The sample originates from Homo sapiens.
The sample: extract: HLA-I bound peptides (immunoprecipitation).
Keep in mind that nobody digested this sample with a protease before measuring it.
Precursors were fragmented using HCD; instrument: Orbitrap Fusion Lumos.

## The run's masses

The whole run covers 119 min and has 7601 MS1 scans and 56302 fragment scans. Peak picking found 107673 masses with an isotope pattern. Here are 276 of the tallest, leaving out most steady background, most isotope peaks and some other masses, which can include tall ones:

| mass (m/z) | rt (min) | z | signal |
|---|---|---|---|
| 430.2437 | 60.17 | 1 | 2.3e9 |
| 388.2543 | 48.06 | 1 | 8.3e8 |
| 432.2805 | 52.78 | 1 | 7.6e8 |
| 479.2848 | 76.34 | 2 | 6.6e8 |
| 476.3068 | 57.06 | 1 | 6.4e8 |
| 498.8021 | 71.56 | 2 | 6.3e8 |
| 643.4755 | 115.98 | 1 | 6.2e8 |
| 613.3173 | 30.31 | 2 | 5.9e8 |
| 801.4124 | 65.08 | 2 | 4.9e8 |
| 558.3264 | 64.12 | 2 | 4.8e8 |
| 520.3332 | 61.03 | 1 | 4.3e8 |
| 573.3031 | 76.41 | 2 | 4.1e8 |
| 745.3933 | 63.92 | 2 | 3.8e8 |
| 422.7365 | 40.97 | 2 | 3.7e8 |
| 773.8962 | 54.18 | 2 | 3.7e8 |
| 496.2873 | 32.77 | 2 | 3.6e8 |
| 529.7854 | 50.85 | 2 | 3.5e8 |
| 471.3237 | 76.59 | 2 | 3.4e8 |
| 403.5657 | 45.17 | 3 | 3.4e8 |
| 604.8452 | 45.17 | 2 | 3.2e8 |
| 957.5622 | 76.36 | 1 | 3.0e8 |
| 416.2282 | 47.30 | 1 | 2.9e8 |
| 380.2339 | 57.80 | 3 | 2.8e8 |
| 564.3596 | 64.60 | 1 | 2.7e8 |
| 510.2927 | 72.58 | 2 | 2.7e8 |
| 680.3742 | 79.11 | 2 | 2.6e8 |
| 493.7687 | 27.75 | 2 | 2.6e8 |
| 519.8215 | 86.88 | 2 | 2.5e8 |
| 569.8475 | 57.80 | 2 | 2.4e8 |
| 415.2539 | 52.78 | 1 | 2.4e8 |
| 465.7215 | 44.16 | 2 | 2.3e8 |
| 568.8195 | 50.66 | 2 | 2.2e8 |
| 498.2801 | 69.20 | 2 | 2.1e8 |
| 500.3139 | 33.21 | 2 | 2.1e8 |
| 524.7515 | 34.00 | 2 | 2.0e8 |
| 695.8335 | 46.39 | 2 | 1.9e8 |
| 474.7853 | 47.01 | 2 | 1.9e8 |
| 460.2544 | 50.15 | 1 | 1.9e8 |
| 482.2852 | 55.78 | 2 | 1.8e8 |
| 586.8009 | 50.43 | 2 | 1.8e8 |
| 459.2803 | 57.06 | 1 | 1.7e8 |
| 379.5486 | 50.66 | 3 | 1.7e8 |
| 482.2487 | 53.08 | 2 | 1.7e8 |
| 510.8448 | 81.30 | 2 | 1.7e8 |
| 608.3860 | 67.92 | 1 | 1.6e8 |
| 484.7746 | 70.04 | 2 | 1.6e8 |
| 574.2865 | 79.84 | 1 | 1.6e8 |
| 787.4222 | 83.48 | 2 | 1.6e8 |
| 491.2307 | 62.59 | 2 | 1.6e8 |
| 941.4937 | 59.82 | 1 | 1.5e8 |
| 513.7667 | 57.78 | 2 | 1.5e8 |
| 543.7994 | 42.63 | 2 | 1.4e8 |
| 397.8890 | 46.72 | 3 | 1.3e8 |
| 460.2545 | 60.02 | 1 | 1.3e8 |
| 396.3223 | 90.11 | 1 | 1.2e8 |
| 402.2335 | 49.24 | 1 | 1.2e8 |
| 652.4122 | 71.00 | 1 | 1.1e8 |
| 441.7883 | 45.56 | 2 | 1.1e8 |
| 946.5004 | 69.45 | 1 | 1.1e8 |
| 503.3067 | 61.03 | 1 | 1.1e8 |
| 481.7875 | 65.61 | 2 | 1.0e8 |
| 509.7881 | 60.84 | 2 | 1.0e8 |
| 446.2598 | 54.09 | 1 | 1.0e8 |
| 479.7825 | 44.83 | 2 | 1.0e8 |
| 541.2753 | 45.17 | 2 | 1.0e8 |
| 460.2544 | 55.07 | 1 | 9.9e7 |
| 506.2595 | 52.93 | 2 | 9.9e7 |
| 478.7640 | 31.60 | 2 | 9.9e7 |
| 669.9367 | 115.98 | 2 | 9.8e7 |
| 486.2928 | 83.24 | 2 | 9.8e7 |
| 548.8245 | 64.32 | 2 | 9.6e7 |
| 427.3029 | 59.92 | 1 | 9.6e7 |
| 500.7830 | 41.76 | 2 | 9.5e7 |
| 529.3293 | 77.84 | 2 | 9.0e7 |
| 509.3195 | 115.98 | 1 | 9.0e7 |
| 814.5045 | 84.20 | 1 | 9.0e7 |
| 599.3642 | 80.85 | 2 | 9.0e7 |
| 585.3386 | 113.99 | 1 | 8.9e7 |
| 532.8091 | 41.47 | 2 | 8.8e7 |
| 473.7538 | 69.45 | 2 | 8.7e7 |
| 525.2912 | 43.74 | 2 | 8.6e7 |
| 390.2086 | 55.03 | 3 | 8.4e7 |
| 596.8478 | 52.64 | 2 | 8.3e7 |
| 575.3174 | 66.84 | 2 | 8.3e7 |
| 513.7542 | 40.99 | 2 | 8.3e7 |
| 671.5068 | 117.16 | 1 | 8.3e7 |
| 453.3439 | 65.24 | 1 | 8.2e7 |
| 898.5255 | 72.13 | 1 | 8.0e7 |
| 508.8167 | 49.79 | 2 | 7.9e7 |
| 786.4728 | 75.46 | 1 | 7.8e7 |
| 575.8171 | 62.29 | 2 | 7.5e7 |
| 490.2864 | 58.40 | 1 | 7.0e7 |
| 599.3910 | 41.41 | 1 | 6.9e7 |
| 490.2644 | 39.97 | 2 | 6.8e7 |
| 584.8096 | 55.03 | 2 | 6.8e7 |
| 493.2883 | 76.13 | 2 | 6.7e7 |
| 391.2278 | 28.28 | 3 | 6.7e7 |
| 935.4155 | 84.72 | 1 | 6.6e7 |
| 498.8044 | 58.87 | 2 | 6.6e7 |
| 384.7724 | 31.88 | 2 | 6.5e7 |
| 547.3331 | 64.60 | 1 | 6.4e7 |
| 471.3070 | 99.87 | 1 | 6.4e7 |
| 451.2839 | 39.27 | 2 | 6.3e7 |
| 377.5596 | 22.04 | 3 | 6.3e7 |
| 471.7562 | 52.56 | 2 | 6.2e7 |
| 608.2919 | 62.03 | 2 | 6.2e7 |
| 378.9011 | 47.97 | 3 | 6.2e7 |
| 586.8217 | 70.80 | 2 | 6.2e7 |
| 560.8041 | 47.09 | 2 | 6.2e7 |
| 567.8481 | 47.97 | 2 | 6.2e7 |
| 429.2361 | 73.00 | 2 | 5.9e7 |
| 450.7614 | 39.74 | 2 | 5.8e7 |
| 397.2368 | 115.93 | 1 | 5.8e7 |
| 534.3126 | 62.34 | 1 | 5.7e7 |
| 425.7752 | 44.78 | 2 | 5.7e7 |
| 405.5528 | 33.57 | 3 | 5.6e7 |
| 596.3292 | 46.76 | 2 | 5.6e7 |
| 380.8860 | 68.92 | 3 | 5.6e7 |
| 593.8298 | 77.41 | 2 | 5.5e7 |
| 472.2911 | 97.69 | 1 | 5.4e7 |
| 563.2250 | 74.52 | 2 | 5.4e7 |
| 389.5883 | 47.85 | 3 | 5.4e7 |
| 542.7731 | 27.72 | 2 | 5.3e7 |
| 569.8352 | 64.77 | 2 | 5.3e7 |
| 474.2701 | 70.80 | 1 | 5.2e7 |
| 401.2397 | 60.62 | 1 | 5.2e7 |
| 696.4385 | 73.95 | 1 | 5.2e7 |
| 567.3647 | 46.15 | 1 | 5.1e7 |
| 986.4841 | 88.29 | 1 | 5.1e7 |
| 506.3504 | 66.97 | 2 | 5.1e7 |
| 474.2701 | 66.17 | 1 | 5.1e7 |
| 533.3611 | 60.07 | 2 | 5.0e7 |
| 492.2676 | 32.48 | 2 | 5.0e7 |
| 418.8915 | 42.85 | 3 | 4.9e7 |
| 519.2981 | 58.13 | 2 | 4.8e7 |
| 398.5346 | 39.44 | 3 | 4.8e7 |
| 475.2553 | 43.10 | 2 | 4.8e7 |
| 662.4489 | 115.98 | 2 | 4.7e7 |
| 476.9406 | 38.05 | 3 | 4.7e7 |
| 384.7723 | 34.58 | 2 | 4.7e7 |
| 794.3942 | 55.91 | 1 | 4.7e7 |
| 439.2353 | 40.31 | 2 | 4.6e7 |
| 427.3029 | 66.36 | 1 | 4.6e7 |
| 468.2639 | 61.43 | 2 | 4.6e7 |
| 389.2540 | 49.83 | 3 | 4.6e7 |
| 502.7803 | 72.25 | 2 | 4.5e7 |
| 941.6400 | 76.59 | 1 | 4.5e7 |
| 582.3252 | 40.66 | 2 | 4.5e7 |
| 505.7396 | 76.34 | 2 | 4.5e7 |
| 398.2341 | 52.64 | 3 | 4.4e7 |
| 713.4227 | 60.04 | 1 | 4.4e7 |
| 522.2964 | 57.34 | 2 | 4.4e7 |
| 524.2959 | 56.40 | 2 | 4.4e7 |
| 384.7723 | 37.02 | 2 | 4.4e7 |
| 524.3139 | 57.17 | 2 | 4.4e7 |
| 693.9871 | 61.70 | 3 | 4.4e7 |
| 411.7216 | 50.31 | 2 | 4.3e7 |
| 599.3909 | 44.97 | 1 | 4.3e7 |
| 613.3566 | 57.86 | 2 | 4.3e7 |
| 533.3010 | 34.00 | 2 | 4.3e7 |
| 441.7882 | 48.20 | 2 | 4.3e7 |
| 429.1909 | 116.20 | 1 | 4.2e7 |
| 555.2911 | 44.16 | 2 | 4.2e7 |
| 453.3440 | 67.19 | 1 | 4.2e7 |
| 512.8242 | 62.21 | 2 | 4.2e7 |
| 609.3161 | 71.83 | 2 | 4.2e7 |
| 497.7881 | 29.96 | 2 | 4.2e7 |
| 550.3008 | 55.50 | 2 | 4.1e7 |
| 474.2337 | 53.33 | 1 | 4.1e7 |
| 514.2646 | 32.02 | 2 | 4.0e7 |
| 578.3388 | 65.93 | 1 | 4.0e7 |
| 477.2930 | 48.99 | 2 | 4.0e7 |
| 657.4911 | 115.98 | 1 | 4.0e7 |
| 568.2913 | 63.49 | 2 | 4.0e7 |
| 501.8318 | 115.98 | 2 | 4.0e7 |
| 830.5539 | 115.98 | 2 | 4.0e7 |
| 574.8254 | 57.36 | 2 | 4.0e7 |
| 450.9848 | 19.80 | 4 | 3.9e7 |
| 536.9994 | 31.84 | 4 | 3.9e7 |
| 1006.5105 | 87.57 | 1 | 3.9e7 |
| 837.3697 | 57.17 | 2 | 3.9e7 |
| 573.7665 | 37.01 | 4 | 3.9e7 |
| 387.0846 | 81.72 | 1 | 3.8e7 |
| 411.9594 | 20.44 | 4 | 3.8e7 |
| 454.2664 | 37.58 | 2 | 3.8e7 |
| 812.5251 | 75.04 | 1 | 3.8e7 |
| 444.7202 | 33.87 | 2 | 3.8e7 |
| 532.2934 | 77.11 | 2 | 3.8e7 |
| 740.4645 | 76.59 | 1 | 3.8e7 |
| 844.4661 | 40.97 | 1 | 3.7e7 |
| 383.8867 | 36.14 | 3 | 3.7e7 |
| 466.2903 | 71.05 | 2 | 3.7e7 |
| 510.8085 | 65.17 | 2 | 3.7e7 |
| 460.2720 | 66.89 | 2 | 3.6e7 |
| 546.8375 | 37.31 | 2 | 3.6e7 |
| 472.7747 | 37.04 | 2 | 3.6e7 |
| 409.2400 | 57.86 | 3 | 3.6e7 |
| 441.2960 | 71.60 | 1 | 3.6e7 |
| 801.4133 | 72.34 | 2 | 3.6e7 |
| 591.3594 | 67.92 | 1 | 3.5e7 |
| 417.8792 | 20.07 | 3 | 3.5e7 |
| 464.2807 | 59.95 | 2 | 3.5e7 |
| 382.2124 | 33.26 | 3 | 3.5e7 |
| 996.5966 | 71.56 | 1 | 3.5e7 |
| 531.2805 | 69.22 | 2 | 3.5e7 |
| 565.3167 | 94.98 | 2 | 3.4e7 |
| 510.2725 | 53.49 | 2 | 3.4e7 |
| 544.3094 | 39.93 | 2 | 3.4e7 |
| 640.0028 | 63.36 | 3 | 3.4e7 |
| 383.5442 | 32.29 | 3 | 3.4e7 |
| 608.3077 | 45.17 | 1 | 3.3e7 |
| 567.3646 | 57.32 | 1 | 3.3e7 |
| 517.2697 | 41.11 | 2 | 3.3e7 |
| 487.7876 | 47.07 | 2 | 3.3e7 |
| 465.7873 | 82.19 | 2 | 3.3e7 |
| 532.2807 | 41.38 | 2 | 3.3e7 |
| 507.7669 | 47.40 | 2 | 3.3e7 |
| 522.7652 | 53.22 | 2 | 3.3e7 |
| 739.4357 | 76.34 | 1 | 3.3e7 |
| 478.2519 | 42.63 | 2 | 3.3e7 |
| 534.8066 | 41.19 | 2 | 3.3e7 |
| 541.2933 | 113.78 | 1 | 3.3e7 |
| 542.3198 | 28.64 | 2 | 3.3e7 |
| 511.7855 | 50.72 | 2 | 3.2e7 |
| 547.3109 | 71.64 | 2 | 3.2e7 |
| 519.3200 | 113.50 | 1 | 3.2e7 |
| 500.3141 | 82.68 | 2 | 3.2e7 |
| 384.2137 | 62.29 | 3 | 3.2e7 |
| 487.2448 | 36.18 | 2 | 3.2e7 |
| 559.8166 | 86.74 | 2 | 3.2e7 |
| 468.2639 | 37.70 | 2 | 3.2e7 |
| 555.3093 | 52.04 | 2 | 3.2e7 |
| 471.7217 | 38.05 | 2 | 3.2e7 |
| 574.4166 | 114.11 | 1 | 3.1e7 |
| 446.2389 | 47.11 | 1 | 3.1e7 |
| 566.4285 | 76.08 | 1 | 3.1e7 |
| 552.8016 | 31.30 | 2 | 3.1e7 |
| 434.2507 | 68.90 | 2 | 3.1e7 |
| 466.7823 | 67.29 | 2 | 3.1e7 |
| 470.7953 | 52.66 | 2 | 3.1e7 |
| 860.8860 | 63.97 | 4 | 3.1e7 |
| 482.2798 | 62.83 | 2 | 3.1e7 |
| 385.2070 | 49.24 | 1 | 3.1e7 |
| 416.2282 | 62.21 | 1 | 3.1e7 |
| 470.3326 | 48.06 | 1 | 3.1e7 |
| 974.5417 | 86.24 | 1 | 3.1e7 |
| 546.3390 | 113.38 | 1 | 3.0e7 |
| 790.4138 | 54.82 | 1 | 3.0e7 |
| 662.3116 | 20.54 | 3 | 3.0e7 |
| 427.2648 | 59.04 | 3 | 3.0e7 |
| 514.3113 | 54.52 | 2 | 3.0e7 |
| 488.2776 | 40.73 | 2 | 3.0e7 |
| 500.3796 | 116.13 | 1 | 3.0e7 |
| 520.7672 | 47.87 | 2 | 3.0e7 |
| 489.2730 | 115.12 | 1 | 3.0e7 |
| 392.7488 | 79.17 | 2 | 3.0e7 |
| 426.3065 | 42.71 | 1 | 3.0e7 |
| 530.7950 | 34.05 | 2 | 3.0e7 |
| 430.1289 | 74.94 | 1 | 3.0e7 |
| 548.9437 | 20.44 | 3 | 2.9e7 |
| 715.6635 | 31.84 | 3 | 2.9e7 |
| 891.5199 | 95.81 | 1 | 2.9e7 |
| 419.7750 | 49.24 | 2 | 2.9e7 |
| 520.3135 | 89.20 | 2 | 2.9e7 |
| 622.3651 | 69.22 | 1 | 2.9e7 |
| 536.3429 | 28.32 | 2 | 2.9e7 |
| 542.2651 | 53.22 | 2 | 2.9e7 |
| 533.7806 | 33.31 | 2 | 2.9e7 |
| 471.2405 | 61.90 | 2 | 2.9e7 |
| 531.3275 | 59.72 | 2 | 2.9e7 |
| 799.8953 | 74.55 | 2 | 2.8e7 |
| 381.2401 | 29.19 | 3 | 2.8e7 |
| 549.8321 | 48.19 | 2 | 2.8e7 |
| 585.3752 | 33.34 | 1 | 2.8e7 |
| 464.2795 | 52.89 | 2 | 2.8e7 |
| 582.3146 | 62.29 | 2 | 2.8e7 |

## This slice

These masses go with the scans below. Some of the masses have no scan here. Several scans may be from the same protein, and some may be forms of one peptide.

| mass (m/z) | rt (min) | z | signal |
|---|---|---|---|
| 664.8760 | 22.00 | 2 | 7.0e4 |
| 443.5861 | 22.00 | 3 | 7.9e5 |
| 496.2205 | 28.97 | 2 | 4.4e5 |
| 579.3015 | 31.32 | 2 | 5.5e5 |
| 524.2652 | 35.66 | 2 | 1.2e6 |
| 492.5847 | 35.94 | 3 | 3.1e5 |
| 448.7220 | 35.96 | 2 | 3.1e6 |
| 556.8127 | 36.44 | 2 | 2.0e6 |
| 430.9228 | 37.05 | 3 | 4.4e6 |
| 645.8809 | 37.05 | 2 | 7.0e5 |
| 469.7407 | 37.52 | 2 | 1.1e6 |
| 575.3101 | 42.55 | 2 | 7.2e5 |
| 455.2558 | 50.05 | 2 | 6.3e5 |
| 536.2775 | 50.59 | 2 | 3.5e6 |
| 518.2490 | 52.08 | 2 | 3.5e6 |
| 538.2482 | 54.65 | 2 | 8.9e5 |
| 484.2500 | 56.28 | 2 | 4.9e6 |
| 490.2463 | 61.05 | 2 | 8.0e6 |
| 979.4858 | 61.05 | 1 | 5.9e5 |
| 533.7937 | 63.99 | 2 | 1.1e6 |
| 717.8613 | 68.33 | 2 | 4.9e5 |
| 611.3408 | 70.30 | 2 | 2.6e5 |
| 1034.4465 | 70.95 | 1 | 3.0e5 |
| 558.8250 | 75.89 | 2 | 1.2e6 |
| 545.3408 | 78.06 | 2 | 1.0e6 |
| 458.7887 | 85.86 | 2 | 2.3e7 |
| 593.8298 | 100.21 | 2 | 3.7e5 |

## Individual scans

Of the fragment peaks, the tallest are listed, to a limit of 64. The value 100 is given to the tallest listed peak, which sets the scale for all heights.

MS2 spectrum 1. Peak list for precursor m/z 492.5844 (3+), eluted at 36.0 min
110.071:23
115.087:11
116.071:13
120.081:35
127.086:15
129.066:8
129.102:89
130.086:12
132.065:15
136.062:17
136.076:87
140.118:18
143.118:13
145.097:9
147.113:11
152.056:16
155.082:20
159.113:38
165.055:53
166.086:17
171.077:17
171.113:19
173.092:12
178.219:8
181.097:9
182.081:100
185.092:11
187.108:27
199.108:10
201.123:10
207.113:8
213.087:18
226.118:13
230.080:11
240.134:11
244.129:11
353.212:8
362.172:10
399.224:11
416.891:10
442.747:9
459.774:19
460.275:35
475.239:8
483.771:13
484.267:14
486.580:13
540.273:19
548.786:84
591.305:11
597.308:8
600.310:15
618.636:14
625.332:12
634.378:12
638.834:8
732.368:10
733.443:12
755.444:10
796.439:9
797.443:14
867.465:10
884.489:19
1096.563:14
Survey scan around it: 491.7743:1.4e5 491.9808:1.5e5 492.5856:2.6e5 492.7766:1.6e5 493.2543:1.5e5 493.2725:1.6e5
Fragment matches: 120.081 b2-H2O++, 136.076 imm. Y, 182.081 y1, 240.134 b2-NH3, 362.172 y3-H2O, 442.747 b7++, 486.580 prec-H2O+++, 540.273 b9-NH3++, 548.786 b9++, 597.308 b10++, 638.834 b11-H2O++, 755.444 b6, 867.465 b7-NH3, 884.489 b7, 1096.563 b9
Rank 1: KQKEIQEPDPTY
Estimated probability: 90%
Next best: none

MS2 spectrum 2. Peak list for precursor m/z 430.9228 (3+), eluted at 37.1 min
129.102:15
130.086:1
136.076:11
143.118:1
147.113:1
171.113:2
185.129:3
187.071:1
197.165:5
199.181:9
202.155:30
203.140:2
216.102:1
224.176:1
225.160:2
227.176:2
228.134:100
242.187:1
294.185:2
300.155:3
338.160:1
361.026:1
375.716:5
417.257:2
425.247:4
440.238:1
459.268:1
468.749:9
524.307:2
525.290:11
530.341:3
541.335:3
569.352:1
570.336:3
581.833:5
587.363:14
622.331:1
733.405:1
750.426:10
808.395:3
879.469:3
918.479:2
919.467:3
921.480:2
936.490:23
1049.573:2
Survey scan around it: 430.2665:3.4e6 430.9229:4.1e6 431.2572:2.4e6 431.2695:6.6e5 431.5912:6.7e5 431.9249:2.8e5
Fragment matches: 129.102 y1-H2O, 130.086 y1-NH3, 136.076 imm. Y, 143.118 internal IG-CO, 147.113 y1, 171.113 internal IG, 187.071 internal GE, 199.181 internal LI-CO, 224.176 b2-H2O, 225.160 b2-NH3, 227.176 internal LI, 242.187 b2, 294.185 y5++, 300.155 internal IGE, 375.716 y6++, 417.257 y3, 425.247 prec-NH3+++, 440.238 y7++, 468.749 y8++, 524.307 b5-NH3, 525.290 y9++, 530.341 y4, 541.335 b5, 570.336 y5-NH3, 581.833 y10++, 587.363 y5, 733.405 y6-NH3, 750.426 y6, 879.469 y7, 918.479 y8-H2O, 919.467 y8-NH3, 936.490 y8, 1049.573 y9
Rank 1: KLIGEYGLRNK
Estimated probability: 99%
Next best: none

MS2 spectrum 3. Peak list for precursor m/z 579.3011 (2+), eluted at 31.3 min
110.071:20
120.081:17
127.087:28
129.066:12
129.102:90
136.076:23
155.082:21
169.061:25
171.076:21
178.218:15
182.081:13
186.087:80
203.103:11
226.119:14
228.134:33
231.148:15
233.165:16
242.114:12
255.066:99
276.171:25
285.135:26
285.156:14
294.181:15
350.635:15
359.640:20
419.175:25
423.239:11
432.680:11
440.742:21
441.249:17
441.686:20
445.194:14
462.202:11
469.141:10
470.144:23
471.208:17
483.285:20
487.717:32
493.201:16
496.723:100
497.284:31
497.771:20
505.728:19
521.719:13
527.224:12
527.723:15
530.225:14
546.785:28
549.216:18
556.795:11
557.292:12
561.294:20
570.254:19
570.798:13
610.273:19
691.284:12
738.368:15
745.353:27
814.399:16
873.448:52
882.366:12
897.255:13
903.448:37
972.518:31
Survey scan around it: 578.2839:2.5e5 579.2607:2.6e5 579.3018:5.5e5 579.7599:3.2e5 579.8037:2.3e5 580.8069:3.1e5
Fragment matches: 120.081 imm. F, 136.076 imm. Y, 169.061 b2-NH3, 182.081 y1, 186.087 b2, 285.156 b3, 745.353 y6, 873.448 y7, 972.518 y8
Rank 1: GQVKFKSSNY
Estimated probability: 90%
Next best: none

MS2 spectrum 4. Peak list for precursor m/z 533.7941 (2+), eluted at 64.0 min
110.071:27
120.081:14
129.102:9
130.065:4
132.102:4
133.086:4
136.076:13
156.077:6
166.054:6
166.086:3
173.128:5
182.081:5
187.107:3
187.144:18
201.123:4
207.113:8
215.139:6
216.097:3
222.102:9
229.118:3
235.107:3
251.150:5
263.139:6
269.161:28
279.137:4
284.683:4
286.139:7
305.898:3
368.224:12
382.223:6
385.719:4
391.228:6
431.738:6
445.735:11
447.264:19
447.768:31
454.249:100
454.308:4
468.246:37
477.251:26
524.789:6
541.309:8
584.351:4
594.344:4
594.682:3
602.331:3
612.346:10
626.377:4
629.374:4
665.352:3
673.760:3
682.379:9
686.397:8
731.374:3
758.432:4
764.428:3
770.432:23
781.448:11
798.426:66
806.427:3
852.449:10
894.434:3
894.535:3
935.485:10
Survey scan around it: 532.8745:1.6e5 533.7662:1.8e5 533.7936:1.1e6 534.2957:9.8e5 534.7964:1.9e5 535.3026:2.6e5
Fragment matches: 110.071 imm. H, 132.102 y1, 251.150 y2-H2O, 269.161 y2, 286.139 b3, 391.228 y6++, 447.768 y7++, 468.246 b8++, 524.789 prec-H2O++, 541.309 b5, 584.351 a6, 612.346 b6, 665.352 y5-NH3, 682.379 y5, 764.428 y6-NH3, 770.432 a7, 781.448 y6, 798.426 b7, 894.535 y7, 935.485 b8
Rank 1: GDLVRAWHL
Estimated probability: 99%
Next best: none

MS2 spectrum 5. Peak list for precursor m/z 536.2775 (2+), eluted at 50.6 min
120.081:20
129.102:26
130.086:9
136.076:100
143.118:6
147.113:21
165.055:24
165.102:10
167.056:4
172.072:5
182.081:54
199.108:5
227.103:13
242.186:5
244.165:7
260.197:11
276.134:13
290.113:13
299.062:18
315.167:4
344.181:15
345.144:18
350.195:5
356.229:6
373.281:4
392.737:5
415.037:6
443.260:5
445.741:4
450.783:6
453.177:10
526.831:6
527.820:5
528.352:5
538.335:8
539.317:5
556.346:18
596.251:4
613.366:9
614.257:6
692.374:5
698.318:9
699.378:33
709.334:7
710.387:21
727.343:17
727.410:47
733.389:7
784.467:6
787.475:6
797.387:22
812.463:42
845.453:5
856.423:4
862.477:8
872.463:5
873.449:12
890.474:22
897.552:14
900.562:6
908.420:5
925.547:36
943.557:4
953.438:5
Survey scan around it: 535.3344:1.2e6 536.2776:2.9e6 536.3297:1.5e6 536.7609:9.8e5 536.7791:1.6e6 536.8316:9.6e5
Fragment matches: 136.076 imm. Y, 182.081 y1, 242.186 b2, 315.167 internal LNS, 345.144 y2, 356.229 b3, 443.260 b4, 445.741 b8++, 528.352 a5, 538.335 b5-H2O, 539.317 b5-NH3, 556.346 b5, 613.366 b6, 698.318 y6-H2O, 710.387 b7-NH3, 727.410 b7, 862.477 a8, 872.463 b8-H2O, 873.449 b8-NH3, 890.474 b8
Rank 1: KLNSIGNYY
Estimated probability: 99%
Next best: none
Probable co-eluting peptide: LM[Oxidation]DHTIPEV, charge 2, m/z 535.76; its peaks: 344.181 y3, 614.257 b5, 727.343 b6, 953.438 b8

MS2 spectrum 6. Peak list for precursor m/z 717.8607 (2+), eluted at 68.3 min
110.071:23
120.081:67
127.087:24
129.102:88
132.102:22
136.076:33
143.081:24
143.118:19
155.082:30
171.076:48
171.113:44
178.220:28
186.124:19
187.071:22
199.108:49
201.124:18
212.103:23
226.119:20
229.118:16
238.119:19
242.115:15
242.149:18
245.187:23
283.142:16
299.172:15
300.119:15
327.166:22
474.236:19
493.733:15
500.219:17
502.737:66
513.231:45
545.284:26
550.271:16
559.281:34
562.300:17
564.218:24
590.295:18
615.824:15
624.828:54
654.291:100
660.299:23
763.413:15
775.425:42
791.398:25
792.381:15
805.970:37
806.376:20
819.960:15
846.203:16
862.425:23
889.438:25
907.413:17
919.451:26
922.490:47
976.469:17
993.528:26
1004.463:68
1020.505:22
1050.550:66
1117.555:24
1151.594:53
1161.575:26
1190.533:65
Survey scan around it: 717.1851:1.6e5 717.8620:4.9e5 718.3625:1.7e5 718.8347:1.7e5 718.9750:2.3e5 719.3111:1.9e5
Fragment matches: 120.081 imm. F, 132.102 y1, 187.071 b2, 245.187 y2, 327.166 internal PTGA, 474.236 internal PTGAF, 513.231 b6, 615.824 y12-H2O++, 624.828 y12++, 660.299 b7, 775.425 y7, 922.490 y8, 993.528 y9, 1050.550 y10, 1151.594 y11, 1190.533 b12
Rank 1: ADPTGAFGKETDLL
Estimated probability: 99%
Next best: none

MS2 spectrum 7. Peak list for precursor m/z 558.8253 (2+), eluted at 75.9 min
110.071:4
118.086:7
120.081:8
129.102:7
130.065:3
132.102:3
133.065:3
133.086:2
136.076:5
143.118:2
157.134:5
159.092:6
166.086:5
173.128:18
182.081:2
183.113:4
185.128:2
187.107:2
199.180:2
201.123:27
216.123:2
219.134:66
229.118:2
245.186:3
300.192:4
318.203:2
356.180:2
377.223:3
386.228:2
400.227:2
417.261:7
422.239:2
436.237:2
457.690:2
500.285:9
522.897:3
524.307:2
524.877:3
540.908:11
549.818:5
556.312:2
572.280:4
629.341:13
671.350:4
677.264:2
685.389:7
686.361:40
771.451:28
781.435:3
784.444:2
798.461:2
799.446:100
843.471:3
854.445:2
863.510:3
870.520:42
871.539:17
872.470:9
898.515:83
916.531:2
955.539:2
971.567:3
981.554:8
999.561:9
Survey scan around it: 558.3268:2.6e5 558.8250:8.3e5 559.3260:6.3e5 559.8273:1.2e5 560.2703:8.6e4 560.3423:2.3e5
Fragment matches: 118.086 y1, 120.081 imm. F, 201.123 y2-H2O, 219.134 y2, 300.192 y3-H2O, 318.203 y3, 400.227 b7++, 417.261 b3, 500.285 b9++, 549.818 prec-H2O++, 629.341 b5, 686.361 b6, 771.451 a7, 781.435 b7-H2O, 799.446 b7, 870.520 a8, 898.515 b8, 971.567 a9, 981.554 b9-H2O, 999.561 b9
Rank 1: RLFPDGIVTV
Estimated probability: 99%
Next best: none

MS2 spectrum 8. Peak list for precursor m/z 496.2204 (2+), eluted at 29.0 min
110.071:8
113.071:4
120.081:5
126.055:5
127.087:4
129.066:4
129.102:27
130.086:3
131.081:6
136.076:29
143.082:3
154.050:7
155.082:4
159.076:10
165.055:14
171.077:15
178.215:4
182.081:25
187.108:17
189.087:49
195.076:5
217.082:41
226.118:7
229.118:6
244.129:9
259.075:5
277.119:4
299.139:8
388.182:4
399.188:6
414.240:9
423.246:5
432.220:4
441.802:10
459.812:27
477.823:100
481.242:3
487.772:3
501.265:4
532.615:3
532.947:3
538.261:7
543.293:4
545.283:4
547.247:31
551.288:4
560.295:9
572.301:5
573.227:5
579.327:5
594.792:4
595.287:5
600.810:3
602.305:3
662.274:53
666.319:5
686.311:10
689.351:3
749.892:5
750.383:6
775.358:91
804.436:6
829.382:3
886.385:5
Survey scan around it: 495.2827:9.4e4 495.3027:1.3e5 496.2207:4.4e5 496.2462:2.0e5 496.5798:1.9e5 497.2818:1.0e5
Fragment matches: 189.087 a2, 217.082 b2, 388.182 y7++, 432.220 y4, 547.247 y5, 662.274 y6, 775.358 y7, 886.385 y8-H2O
Rank 1: SELDDRADA
Estimated probability: 98%
Next best: none

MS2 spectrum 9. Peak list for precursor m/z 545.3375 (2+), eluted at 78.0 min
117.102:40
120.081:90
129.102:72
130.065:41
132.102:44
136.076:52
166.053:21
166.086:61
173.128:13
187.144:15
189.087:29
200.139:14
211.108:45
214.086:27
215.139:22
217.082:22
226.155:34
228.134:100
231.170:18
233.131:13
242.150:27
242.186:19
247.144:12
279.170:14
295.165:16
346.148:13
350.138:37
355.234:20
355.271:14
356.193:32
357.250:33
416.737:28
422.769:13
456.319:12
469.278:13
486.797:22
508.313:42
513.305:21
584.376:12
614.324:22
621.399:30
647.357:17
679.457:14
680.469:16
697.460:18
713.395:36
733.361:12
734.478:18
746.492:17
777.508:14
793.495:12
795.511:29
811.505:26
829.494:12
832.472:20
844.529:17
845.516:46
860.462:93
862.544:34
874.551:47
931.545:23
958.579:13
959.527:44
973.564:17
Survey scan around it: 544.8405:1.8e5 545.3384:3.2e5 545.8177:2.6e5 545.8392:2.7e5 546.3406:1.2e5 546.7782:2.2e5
Fragment matches: 120.081 imm. F, 166.086 y1, 200.139 a2, 211.108 b2-NH3, 228.134 b2, 279.170 y2, 355.234 internal QLL, 355.271 internal LLK, 356.193 b3, 422.769 y7-H2O++, 456.319 internal LLKT, 469.278 b4, 486.797 y8-H2O++, 508.313 y4, 621.399 y5, 734.478 y6, 793.495 b7-H2O, 811.505 b7, 844.529 y7-H2O, 845.516 y7-NH3, 862.544 y7, 973.564 y8-NH3
Rank 1: VQQLLKTLF
Estimated probability: 99%
Next best: none

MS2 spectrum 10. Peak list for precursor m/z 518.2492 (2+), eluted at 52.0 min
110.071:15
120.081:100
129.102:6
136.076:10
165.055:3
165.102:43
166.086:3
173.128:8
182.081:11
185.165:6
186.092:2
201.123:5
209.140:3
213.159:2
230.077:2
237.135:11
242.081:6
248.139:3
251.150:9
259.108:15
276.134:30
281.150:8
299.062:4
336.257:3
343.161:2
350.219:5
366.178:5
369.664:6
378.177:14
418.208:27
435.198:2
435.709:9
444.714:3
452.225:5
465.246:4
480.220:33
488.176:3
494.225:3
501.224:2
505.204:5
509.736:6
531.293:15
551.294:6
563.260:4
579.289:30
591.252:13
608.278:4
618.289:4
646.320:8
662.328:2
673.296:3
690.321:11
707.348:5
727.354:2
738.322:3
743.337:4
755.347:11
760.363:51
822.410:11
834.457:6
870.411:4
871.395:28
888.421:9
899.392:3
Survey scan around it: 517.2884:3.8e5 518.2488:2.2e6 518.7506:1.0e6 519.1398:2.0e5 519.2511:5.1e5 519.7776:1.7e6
Fragment matches: 110.071 imm. H, 120.081 imm. F, 136.076 imm. Y, 182.081 y1, 209.140 internal HV-CO, 230.077 internal ND, 237.135 internal HV, 248.139 a2, 251.150 internal IH, 259.108 b2-NH3, 276.134 b2, 281.150 y2, 343.161 internal NDI, 350.219 internal IHV, 366.178 internal DIH, 369.664 b6-NH3++, 378.177 b6++, 418.208 y3, 435.709 y7-H2O++, 444.714 y7++, 465.246 internal DIHV, 480.220 internal NDIH, 488.176 b4-NH3, 505.204 b4, 509.736 prec-NH3++, 531.293 y4, 618.289 b5, 646.320 y5, 727.354 a6, 738.322 b6-NH3, 743.337 y6-NH3, 755.347 b6, 760.363 y6, 870.411 y7-H2O, 871.395 y7-NH3, 888.421 y7
Rank 1: FQNDIHVY
Estimated probability: 99%
Next best: none

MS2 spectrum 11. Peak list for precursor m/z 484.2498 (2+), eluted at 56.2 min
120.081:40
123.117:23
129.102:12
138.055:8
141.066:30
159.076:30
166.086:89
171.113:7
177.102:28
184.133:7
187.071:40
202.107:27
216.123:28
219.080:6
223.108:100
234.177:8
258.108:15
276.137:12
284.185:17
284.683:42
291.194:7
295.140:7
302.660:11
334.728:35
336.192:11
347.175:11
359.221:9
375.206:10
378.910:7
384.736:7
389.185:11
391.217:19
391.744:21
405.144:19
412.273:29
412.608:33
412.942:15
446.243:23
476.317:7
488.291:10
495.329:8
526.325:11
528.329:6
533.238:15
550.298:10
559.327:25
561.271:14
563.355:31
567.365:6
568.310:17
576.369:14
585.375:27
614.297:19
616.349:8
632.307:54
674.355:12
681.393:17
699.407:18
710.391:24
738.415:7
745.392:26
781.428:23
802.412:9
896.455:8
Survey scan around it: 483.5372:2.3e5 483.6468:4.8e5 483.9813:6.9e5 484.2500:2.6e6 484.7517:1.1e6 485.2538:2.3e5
Fragment matches: 120.081 imm. F, 159.076 a2, 166.086 y1, 171.113 internal IG, 187.071 b2, 219.080 internal AM[Oxidation], 223.108 y2, 258.108 b3, 276.137 internal M[Oxidation]K, 336.192 y3, 347.175 internal AM[Oxidation]K, 359.221 y7-CH4SO++, 375.206 internal M[Oxidation]KV, 391.217 y7++, 405.144 b4, 446.243 internal AM[Oxidation]KV, 488.291 internal M[Oxidation]KVI, 533.238 b5, 563.355 y5, 568.310 b6-CH4SO, 614.297 b6-H2O, 632.307 b6, 681.393 b7-CH4SO, 710.391 y6, 738.415 b8-CH4SO, 745.392 b7, 781.428 y7, 802.412 b8, 896.455 y8
Rank 1: ADAM[Oxidation]KVIGF
Estimated probability: 99%
Next best: none

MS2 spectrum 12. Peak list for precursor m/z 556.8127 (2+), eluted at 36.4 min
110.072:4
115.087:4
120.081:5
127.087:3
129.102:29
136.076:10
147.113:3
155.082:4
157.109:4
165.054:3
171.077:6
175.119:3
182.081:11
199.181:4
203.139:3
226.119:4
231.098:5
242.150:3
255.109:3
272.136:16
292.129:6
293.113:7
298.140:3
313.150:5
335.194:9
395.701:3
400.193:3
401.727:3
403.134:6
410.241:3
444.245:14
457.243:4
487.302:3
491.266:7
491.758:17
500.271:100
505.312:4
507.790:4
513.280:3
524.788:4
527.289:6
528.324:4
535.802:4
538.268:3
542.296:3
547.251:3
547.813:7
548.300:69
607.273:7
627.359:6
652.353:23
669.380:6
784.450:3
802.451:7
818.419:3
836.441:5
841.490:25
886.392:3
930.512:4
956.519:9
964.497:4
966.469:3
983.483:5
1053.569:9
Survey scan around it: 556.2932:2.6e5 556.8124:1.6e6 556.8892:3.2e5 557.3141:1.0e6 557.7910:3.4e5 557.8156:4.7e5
Fragment matches: 242.150 y2-H2O, 255.109 b2-NH3, 272.136 b2, 313.150 internal PSQ, 335.194 b5++, 400.193 b3, 444.245 y4, 491.266 b8++, 513.280 b4, 547.813 prec-H2O++, 548.300 prec-NH3++, 652.353 b5-NH3, 669.380 b5, 836.441 b7-NH3, 841.490 y7, 956.519 y8, 964.497 b8-NH3
Rank 1: RDQLRPSQL
Estimated probability: 99%
Next best: none
Probable co-eluting peptide: KTKFPAEQY, charge 2, m/z 556.29; its peaks: 182.081 y1, 505.312 b4, 607.273 y5, 802.451 b7, 930.512 b8, 983.483 y8

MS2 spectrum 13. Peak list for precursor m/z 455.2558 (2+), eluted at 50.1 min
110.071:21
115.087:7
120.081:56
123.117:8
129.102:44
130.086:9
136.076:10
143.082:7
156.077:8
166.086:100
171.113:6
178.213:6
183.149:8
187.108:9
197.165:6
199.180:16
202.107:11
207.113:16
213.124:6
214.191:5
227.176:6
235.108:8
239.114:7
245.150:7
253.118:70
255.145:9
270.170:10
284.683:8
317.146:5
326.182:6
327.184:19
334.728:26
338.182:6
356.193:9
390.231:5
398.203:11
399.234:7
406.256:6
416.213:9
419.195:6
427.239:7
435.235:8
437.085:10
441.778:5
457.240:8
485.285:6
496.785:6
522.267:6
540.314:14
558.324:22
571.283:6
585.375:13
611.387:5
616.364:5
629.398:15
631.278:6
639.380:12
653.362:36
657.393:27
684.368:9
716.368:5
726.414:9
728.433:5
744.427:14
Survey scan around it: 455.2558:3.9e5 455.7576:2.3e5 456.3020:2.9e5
Fragment matches: 120.081 imm. F, 166.086 y1, 214.191 a2, 235.108 y2-H2O, 253.118 y2, 317.146 internal ASAS, 540.314 b6-H2O, 558.324 b6, 629.398 a7, 639.380 b7-H2O, 657.393 b7, 726.414 b8-H2O, 744.427 b8
Rank 1: KIASASVSF
Estimated probability: 90%
Next best: none

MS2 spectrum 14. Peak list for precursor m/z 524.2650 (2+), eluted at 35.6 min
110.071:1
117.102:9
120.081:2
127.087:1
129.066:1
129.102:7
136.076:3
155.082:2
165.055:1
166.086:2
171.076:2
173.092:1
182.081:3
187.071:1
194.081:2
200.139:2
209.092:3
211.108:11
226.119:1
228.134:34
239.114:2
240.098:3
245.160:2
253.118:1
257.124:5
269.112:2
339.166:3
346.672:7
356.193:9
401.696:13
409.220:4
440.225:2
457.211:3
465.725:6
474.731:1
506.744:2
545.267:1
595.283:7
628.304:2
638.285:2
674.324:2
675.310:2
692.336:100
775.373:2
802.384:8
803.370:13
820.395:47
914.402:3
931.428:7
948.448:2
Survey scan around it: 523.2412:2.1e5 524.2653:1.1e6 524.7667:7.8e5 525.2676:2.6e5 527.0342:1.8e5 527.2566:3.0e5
Fragment matches: 120.081 imm. F, 127.087 internal PG-CO, 155.082 internal PG, 166.086 y1, 187.071 internal GE, 200.139 a2, 211.108 b2-NH3, 226.119 internal QP, 228.134 b2, 253.118 y2, 257.124 internal QQ, 339.166 b3-NH3, 346.672 y6++, 356.193 b3, 401.696 y7-H2O++, 409.220 y3, 440.225 internal PGER, 465.725 y8-H2O++, 474.731 y8++, 595.283 y5, 674.324 y6-H2O, 675.310 y6-NH3, 692.336 y6, 802.384 y7-H2O, 803.370 y7-NH3, 820.395 y7, 931.428 y8-NH3, 948.448 y8
Rank 1: VQQPGERSF
Estimated probability: 99%
Next best: none

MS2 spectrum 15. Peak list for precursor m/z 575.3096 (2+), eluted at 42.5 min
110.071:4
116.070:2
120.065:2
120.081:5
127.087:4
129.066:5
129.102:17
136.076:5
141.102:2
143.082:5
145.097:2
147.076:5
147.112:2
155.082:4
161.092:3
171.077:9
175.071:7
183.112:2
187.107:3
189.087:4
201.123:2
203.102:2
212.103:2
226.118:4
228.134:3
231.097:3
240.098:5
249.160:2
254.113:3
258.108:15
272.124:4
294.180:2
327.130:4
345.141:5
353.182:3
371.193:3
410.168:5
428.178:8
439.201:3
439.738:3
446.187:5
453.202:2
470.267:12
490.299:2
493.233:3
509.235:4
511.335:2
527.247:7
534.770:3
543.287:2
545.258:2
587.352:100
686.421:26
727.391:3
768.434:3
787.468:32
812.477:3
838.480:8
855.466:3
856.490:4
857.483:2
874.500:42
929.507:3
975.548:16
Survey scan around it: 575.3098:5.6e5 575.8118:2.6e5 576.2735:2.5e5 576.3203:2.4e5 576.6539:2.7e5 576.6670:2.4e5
Fragment matches: 120.065 y1, 147.076 a2, 161.092 internal ST-CO, 171.077 internal ST-H2O, 175.071 b2, 183.112 internal TV-H2O, 189.087 internal ST, 201.123 internal TV, 203.102 y2-H2O, 258.108 b3-H2O, 294.180 y5++, 345.141 b4-H2O, 446.187 b5-H2O, 490.299 y4, 545.258 b6-H2O, 587.352 y5, 686.421 y6, 787.468 y7, 856.490 y8-H2O, 874.500 y8, 929.507 b9, 975.548 y9
Rank 1: SSTSTVPRITT
Estimated probability: 99%
Next best: none

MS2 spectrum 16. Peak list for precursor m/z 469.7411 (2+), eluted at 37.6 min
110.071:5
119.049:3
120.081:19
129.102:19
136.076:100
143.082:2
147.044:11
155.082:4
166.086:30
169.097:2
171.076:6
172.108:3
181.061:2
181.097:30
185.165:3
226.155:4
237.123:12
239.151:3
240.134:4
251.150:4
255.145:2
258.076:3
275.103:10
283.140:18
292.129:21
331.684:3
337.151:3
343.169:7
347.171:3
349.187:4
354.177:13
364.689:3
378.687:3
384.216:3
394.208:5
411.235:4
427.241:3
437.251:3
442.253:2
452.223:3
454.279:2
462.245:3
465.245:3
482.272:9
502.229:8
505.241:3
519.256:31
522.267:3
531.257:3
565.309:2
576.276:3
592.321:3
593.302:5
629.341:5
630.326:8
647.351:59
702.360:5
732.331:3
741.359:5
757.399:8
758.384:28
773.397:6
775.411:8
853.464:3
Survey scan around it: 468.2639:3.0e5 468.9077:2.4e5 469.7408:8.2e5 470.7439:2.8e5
Fragment matches: 120.081 imm. F, 136.076 imm. Y, 155.082 internal PG, 166.086 y1, 226.155 internal KP, 237.123 y2, 275.103 b2-NH3, 283.140 internal PGQ, 292.129 b2, 343.169 b6-NH3++, 347.171 y3-H2O, 354.177 internal PGQA, 378.687 b7-NH3++, 411.235 internal QKPG, 502.229 y5-NH3, 519.256 y5, 630.326 y6-NH3, 647.351 y6, 702.360 b6, 758.384 y7-NH3, 773.397 b7, 775.411 y7
Rank 1: YQKPGQAF
Estimated probability: 99%
Next best: none

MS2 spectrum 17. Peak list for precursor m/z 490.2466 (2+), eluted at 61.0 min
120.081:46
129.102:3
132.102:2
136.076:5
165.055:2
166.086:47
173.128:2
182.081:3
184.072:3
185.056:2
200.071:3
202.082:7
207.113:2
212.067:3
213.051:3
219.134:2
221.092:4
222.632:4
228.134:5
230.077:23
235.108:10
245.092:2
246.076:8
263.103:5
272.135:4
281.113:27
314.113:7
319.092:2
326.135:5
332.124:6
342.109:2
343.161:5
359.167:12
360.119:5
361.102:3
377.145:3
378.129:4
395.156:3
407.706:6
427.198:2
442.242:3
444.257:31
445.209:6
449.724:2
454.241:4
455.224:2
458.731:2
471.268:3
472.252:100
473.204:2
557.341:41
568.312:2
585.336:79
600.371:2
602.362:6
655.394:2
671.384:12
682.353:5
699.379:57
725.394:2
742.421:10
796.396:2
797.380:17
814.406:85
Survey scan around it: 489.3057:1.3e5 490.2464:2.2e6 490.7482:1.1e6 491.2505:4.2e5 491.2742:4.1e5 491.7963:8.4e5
Fragment matches: 120.081 imm. F, 166.086 y1, 202.082 internal ND-CO, 228.134 internal IN, 230.077 internal ND, 263.103 y2-H2O, 272.135 b2, 281.113 y2, 343.161 internal IND, 359.167 b3, 377.145 y3-H2O, 378.129 y3-NH3, 395.156 y3, 407.706 b7++, 444.257 a4, 454.241 b4-H2O, 455.224 b4-NH3, 472.252 b4, 557.341 a5, 568.312 b5-NH3, 585.336 b5, 671.384 a6, 682.353 b6-NH3, 699.379 b6, 796.396 b7-H2O, 797.380 b7-NH3, 814.406 b7
Rank 1: RDSIINDF
Estimated probability: 99%
Next best: none

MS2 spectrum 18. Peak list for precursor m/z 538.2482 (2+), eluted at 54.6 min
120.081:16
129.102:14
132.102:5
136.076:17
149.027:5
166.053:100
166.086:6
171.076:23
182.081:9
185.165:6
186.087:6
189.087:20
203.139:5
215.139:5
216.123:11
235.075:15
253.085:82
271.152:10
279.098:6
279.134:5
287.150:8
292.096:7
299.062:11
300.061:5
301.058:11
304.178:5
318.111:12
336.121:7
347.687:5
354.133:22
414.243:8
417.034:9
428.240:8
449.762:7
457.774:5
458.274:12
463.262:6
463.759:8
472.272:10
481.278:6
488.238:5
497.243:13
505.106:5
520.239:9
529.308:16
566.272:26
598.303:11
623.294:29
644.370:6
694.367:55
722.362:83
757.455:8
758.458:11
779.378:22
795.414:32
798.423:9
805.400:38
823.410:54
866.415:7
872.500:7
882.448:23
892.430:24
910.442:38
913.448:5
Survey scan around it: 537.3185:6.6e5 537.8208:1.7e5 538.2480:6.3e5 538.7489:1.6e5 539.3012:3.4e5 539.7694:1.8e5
Fragment matches: 120.081 imm. F, 166.053 y1, 189.087 y2-CH4SO, 235.075 y2-H2O, 253.085 y2, 287.150 b2-NH3, 304.178 b2, 336.121 y3-H2O, 354.133 y3, 566.272 b4, 623.294 b5, 694.367 a6, 722.362 b6, 795.414 a7, 805.400 b7-H2O, 823.410 b7, 882.448 a8, 892.430 b8-H2O, 910.442 b8
Rank 1: FRFDGVTSM[Oxidation]
Estimated probability: 99%
Next best: none

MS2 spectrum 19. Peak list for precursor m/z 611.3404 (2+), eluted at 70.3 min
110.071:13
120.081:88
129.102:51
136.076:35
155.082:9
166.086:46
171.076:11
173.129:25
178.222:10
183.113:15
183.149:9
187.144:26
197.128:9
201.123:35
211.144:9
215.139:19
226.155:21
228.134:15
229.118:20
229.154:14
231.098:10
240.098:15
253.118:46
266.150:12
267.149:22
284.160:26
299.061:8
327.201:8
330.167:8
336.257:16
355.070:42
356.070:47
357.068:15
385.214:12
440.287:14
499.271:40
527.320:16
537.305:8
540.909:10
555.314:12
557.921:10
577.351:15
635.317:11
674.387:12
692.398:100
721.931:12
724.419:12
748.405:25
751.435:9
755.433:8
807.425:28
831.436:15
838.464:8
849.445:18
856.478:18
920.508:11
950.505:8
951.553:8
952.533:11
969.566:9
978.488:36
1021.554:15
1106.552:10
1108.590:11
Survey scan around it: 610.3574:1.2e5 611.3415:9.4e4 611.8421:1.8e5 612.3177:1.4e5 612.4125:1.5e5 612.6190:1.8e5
Fragment matches: 120.081 imm. F, 166.086 y1, 173.129 a2, 183.113 b2-H2O, 187.144 internal TL-CO, 197.128 internal TL-H2O, 201.123 b2, 215.139 internal TL, 226.155 internal PK, 229.118 internal LD, 253.118 y2, 284.160 b3-H2O, 327.201 internal PKT, 330.167 internal TLD, 440.287 internal PKTI, 527.320 internal PKTIS, 674.387 y6-H2O, 692.398 y6, 755.433 b7, 807.425 y7, 838.464 b8-H2O, 856.478 b8, 920.508 y8, 951.553 b9-H2O, 952.533 b9-NH3, 969.566 b9, 1021.554 y9, 1108.590 y10
Rank 1: LSTLDPKTISF
Estimated probability: 99%
Next best: none

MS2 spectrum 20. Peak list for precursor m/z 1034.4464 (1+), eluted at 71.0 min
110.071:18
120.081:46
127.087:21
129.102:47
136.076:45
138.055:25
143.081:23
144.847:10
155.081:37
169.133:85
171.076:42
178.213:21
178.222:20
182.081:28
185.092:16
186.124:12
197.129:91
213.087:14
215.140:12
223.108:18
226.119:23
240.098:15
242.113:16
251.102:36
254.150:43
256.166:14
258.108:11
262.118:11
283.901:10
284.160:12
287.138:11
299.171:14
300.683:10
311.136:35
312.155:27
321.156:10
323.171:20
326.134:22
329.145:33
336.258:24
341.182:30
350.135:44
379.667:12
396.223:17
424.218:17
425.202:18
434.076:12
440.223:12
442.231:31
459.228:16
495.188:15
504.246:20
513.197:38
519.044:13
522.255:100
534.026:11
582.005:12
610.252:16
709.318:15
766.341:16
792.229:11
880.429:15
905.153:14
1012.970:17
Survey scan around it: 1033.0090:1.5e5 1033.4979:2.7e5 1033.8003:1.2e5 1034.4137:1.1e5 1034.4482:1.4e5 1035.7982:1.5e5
Fragment matches: 120.081 imm. F, 136.076 imm. Y, 182.081 y1, 223.108 a2, 251.102 b2, 254.150 internal PVG, 312.155 internal DPV, 326.134 y3, 341.182 internal PVGS, 350.135 internal SFD, 425.202 y4, 495.188 b4-H2O, 504.246 y5-H2O, 513.197 b4, 522.255 y5, 610.252 b5, 709.318 b6, 766.341 b7
Rank 1: YSFDPVGSY
Estimated probability: 99%
Next best: none

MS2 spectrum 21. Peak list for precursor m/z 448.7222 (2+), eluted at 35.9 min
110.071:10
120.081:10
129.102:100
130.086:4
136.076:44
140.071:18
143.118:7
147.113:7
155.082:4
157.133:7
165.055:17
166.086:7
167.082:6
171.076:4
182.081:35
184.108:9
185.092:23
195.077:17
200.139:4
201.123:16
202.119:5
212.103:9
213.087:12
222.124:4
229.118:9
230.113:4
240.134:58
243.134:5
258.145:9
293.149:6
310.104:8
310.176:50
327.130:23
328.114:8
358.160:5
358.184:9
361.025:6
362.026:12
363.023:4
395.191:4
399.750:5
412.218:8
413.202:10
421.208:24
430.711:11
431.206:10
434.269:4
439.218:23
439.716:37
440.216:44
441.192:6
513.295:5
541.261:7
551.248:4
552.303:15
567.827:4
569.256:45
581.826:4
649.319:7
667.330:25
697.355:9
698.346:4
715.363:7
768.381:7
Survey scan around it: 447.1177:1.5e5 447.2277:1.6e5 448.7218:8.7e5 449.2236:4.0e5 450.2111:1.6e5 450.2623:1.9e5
Fragment matches: 136.076 imm. Y, 182.081 y1, 201.123 internal DL-CO, 202.119 a2, 212.103 b2-H2O, 213.087 b2-NH3, 229.118 internal DL, 230.113 b2, 240.134 internal EK-H2O, 243.134 internal LE, 258.145 internal EK, 293.149 y2-NH3, 310.176 y2, 327.130 b3-H2O, 328.114 b3-NH3, 358.160 internal DLE, 358.184 b6++, 421.208 y3-H2O, 439.218 y3, 439.716 prec-H2O++, 552.303 y4, 569.256 b5-H2O, 649.319 y5-H2O, 667.330 y5, 697.355 b6-H2O, 715.363 b6, 768.381 y6
Rank 1: QTDLEKY
Estimated probability: 90%
Next best: none

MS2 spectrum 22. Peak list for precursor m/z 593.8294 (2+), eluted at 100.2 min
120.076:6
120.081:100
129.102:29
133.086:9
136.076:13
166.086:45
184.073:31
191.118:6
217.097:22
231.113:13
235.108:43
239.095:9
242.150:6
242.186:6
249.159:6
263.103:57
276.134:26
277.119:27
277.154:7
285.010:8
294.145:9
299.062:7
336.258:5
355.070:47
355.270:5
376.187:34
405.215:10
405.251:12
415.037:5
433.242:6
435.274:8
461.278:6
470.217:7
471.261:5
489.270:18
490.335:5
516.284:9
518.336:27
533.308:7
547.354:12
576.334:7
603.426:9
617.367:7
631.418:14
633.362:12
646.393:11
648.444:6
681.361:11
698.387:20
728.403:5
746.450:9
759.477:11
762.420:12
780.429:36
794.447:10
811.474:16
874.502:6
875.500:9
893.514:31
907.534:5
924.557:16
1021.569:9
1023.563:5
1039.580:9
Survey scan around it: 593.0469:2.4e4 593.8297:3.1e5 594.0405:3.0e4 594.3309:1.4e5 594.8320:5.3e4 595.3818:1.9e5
Fragment matches: 120.081 imm. F, 136.076 imm. Y, 166.086 y1, 235.108 a2, 242.150 internal IQ, 242.186 internal LK, 249.159 internal YI-CO, 263.103 b2, 276.134 y2-H2O, 277.119 y2-NH3, 277.154 internal YI, 294.145 y2, 355.270 internal LLK, 376.187 b3, 405.215 internal YIQ, 405.251 internal LKY, 461.278 a4, 471.261 b4-H2O, 489.270 b4, 518.336 internal LLKY, 533.308 internal KYIQ, 617.367 b5, 681.361 y5-NH3, 698.387 y5, 762.420 b6-H2O, 780.429 b6, 794.447 y6-NH3, 811.474 y6, 875.500 b7-H2O, 893.514 b7, 907.534 y7-NH3, 924.557 y7, 1021.569 b8, 1039.580 y8
Rank 1: FDLLKYIQF
Estimated probability: 99%
Next best: none

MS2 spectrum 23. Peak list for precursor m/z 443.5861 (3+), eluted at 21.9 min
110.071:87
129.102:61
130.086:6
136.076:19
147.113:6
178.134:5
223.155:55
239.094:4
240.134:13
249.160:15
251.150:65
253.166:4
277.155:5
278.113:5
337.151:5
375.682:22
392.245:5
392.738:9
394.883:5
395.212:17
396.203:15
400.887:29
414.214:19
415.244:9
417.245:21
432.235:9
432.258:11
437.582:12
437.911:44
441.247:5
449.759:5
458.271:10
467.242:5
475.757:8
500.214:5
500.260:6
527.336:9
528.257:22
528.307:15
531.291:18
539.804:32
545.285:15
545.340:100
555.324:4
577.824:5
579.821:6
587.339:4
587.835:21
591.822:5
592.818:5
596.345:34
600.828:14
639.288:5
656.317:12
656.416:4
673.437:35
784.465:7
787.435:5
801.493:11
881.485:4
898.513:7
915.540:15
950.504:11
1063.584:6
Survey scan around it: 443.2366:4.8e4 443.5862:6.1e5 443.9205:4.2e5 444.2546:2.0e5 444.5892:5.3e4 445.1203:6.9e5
Fragment matches: 110.071 imm. H, 129.102 y1-H2O, 130.086 y1-NH3, 136.076 imm. Y, 147.113 y1, 223.155 a2, 249.160 internal LY-CO, 251.150 b2, 277.155 internal LY, 278.113 internal YN, 392.245 y6-H2O++, 392.738 y6-NH3++, 396.203 b3-H2O, 414.214 b3, 432.258 y3, 437.582 prec-H2O+++, 437.911 prec-NH3+++, 449.759 y7-NH3++, 458.271 y7++, 500.260 a4, 528.257 b4, 531.291 y8-NH3++, 539.804 y8++, 545.340 y4, 587.339 y9-H2O++, 587.835 y9-NH3++, 591.822 b9++, 596.345 y9++, 639.288 b5-NH3, 656.317 b5, 673.437 y5, 784.465 y6-NH3, 801.493 y6, 898.513 y7-NH3, 915.540 y7
Rank 1: HLYNQKLREK
Estimated probability: 99%
Next best: none

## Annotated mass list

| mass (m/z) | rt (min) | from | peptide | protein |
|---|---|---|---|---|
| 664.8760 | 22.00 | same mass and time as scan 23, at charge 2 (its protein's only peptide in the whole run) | HLYNQKLREK | FN3K (rests on one peptide) |
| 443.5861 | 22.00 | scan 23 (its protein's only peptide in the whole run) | HLYNQKLREK | FN3K (rests on one peptide) |
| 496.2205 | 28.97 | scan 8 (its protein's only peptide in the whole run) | SELDDRADA | VAMP1 (or a close relative) (rests on one peptide) |
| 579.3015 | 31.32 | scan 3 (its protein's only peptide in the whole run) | GQVKFKSSNY | THOC1 (rests on one peptide) |
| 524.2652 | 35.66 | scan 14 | VQQPGERSF | MYO1D |
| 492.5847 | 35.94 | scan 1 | KQKEIQEPDPTY | SMARCA5 |
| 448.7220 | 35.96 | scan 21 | QTDLEKY | - |
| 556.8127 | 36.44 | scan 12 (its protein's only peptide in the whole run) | RDQLRPSQL | DYSF (rests on one peptide) |
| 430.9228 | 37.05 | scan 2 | KLIGEYGLRNK | RPS9 |
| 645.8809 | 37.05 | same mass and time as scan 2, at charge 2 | KLIGEYGLRNK | RPS9 |
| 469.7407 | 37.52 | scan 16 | YQKPGQAF | STAB1 |
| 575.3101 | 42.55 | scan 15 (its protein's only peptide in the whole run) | SSTSTVPRITT | ETFDH (rests on one peptide) |
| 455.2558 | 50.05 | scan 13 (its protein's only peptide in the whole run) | KIASASVSF | AGTR1 (rests on one peptide) |
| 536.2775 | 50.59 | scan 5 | KLNSIGNYY | DHCR24 |
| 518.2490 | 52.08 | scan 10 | FQNDIHVY | DHCR24 |
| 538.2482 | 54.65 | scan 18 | FRFDGVTSM[Oxidation] | GBE1 |
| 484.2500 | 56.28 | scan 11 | ADAM[Oxidation]KVIGF | MYO1D |
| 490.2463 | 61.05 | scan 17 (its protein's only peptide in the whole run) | RDSIINDF | DDX46 (rests on one peptide) |
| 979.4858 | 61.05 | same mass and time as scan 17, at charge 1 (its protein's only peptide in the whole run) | RDSIINDF | DDX46 (rests on one peptide) |
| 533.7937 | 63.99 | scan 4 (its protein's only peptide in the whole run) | GDLVRAWHL | NOXA1 (rests on one peptide) |
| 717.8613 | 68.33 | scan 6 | ADPTGAFGKETDLL | PRDX5 |
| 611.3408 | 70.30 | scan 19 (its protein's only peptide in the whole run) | LSTLDPKTISF | ACOT9 (rests on one peptide) |
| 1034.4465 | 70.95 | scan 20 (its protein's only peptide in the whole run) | YSFDPVGSY | PSMB1 (rests on one peptide) |
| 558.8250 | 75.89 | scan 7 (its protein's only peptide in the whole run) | RLFPDGIVTV | KLB (rests on one peptide) |
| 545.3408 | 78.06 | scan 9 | VQQLLKTLF | HTT |
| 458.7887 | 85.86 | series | probably an ethoxylated polymer, one of a series 44.026 Da apart in neutral mass | - |
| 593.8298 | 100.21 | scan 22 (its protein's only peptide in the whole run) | FDLLKYIQF | FMO2 (or a close relative) (rests on one peptide) |

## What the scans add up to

- Scans 5 and 10: 2 peptides of Delta(24)-sterol reductase (DHCR24, Q15392). These scans cover residues 292-300 and 401-408 of its 516 residues.
- Scans 11 and 14: 2 peptides of Unconventional myosin-Id (MYO1D, O94832). These scans cover residues 193-201 and 251-259 of its 1006 residues.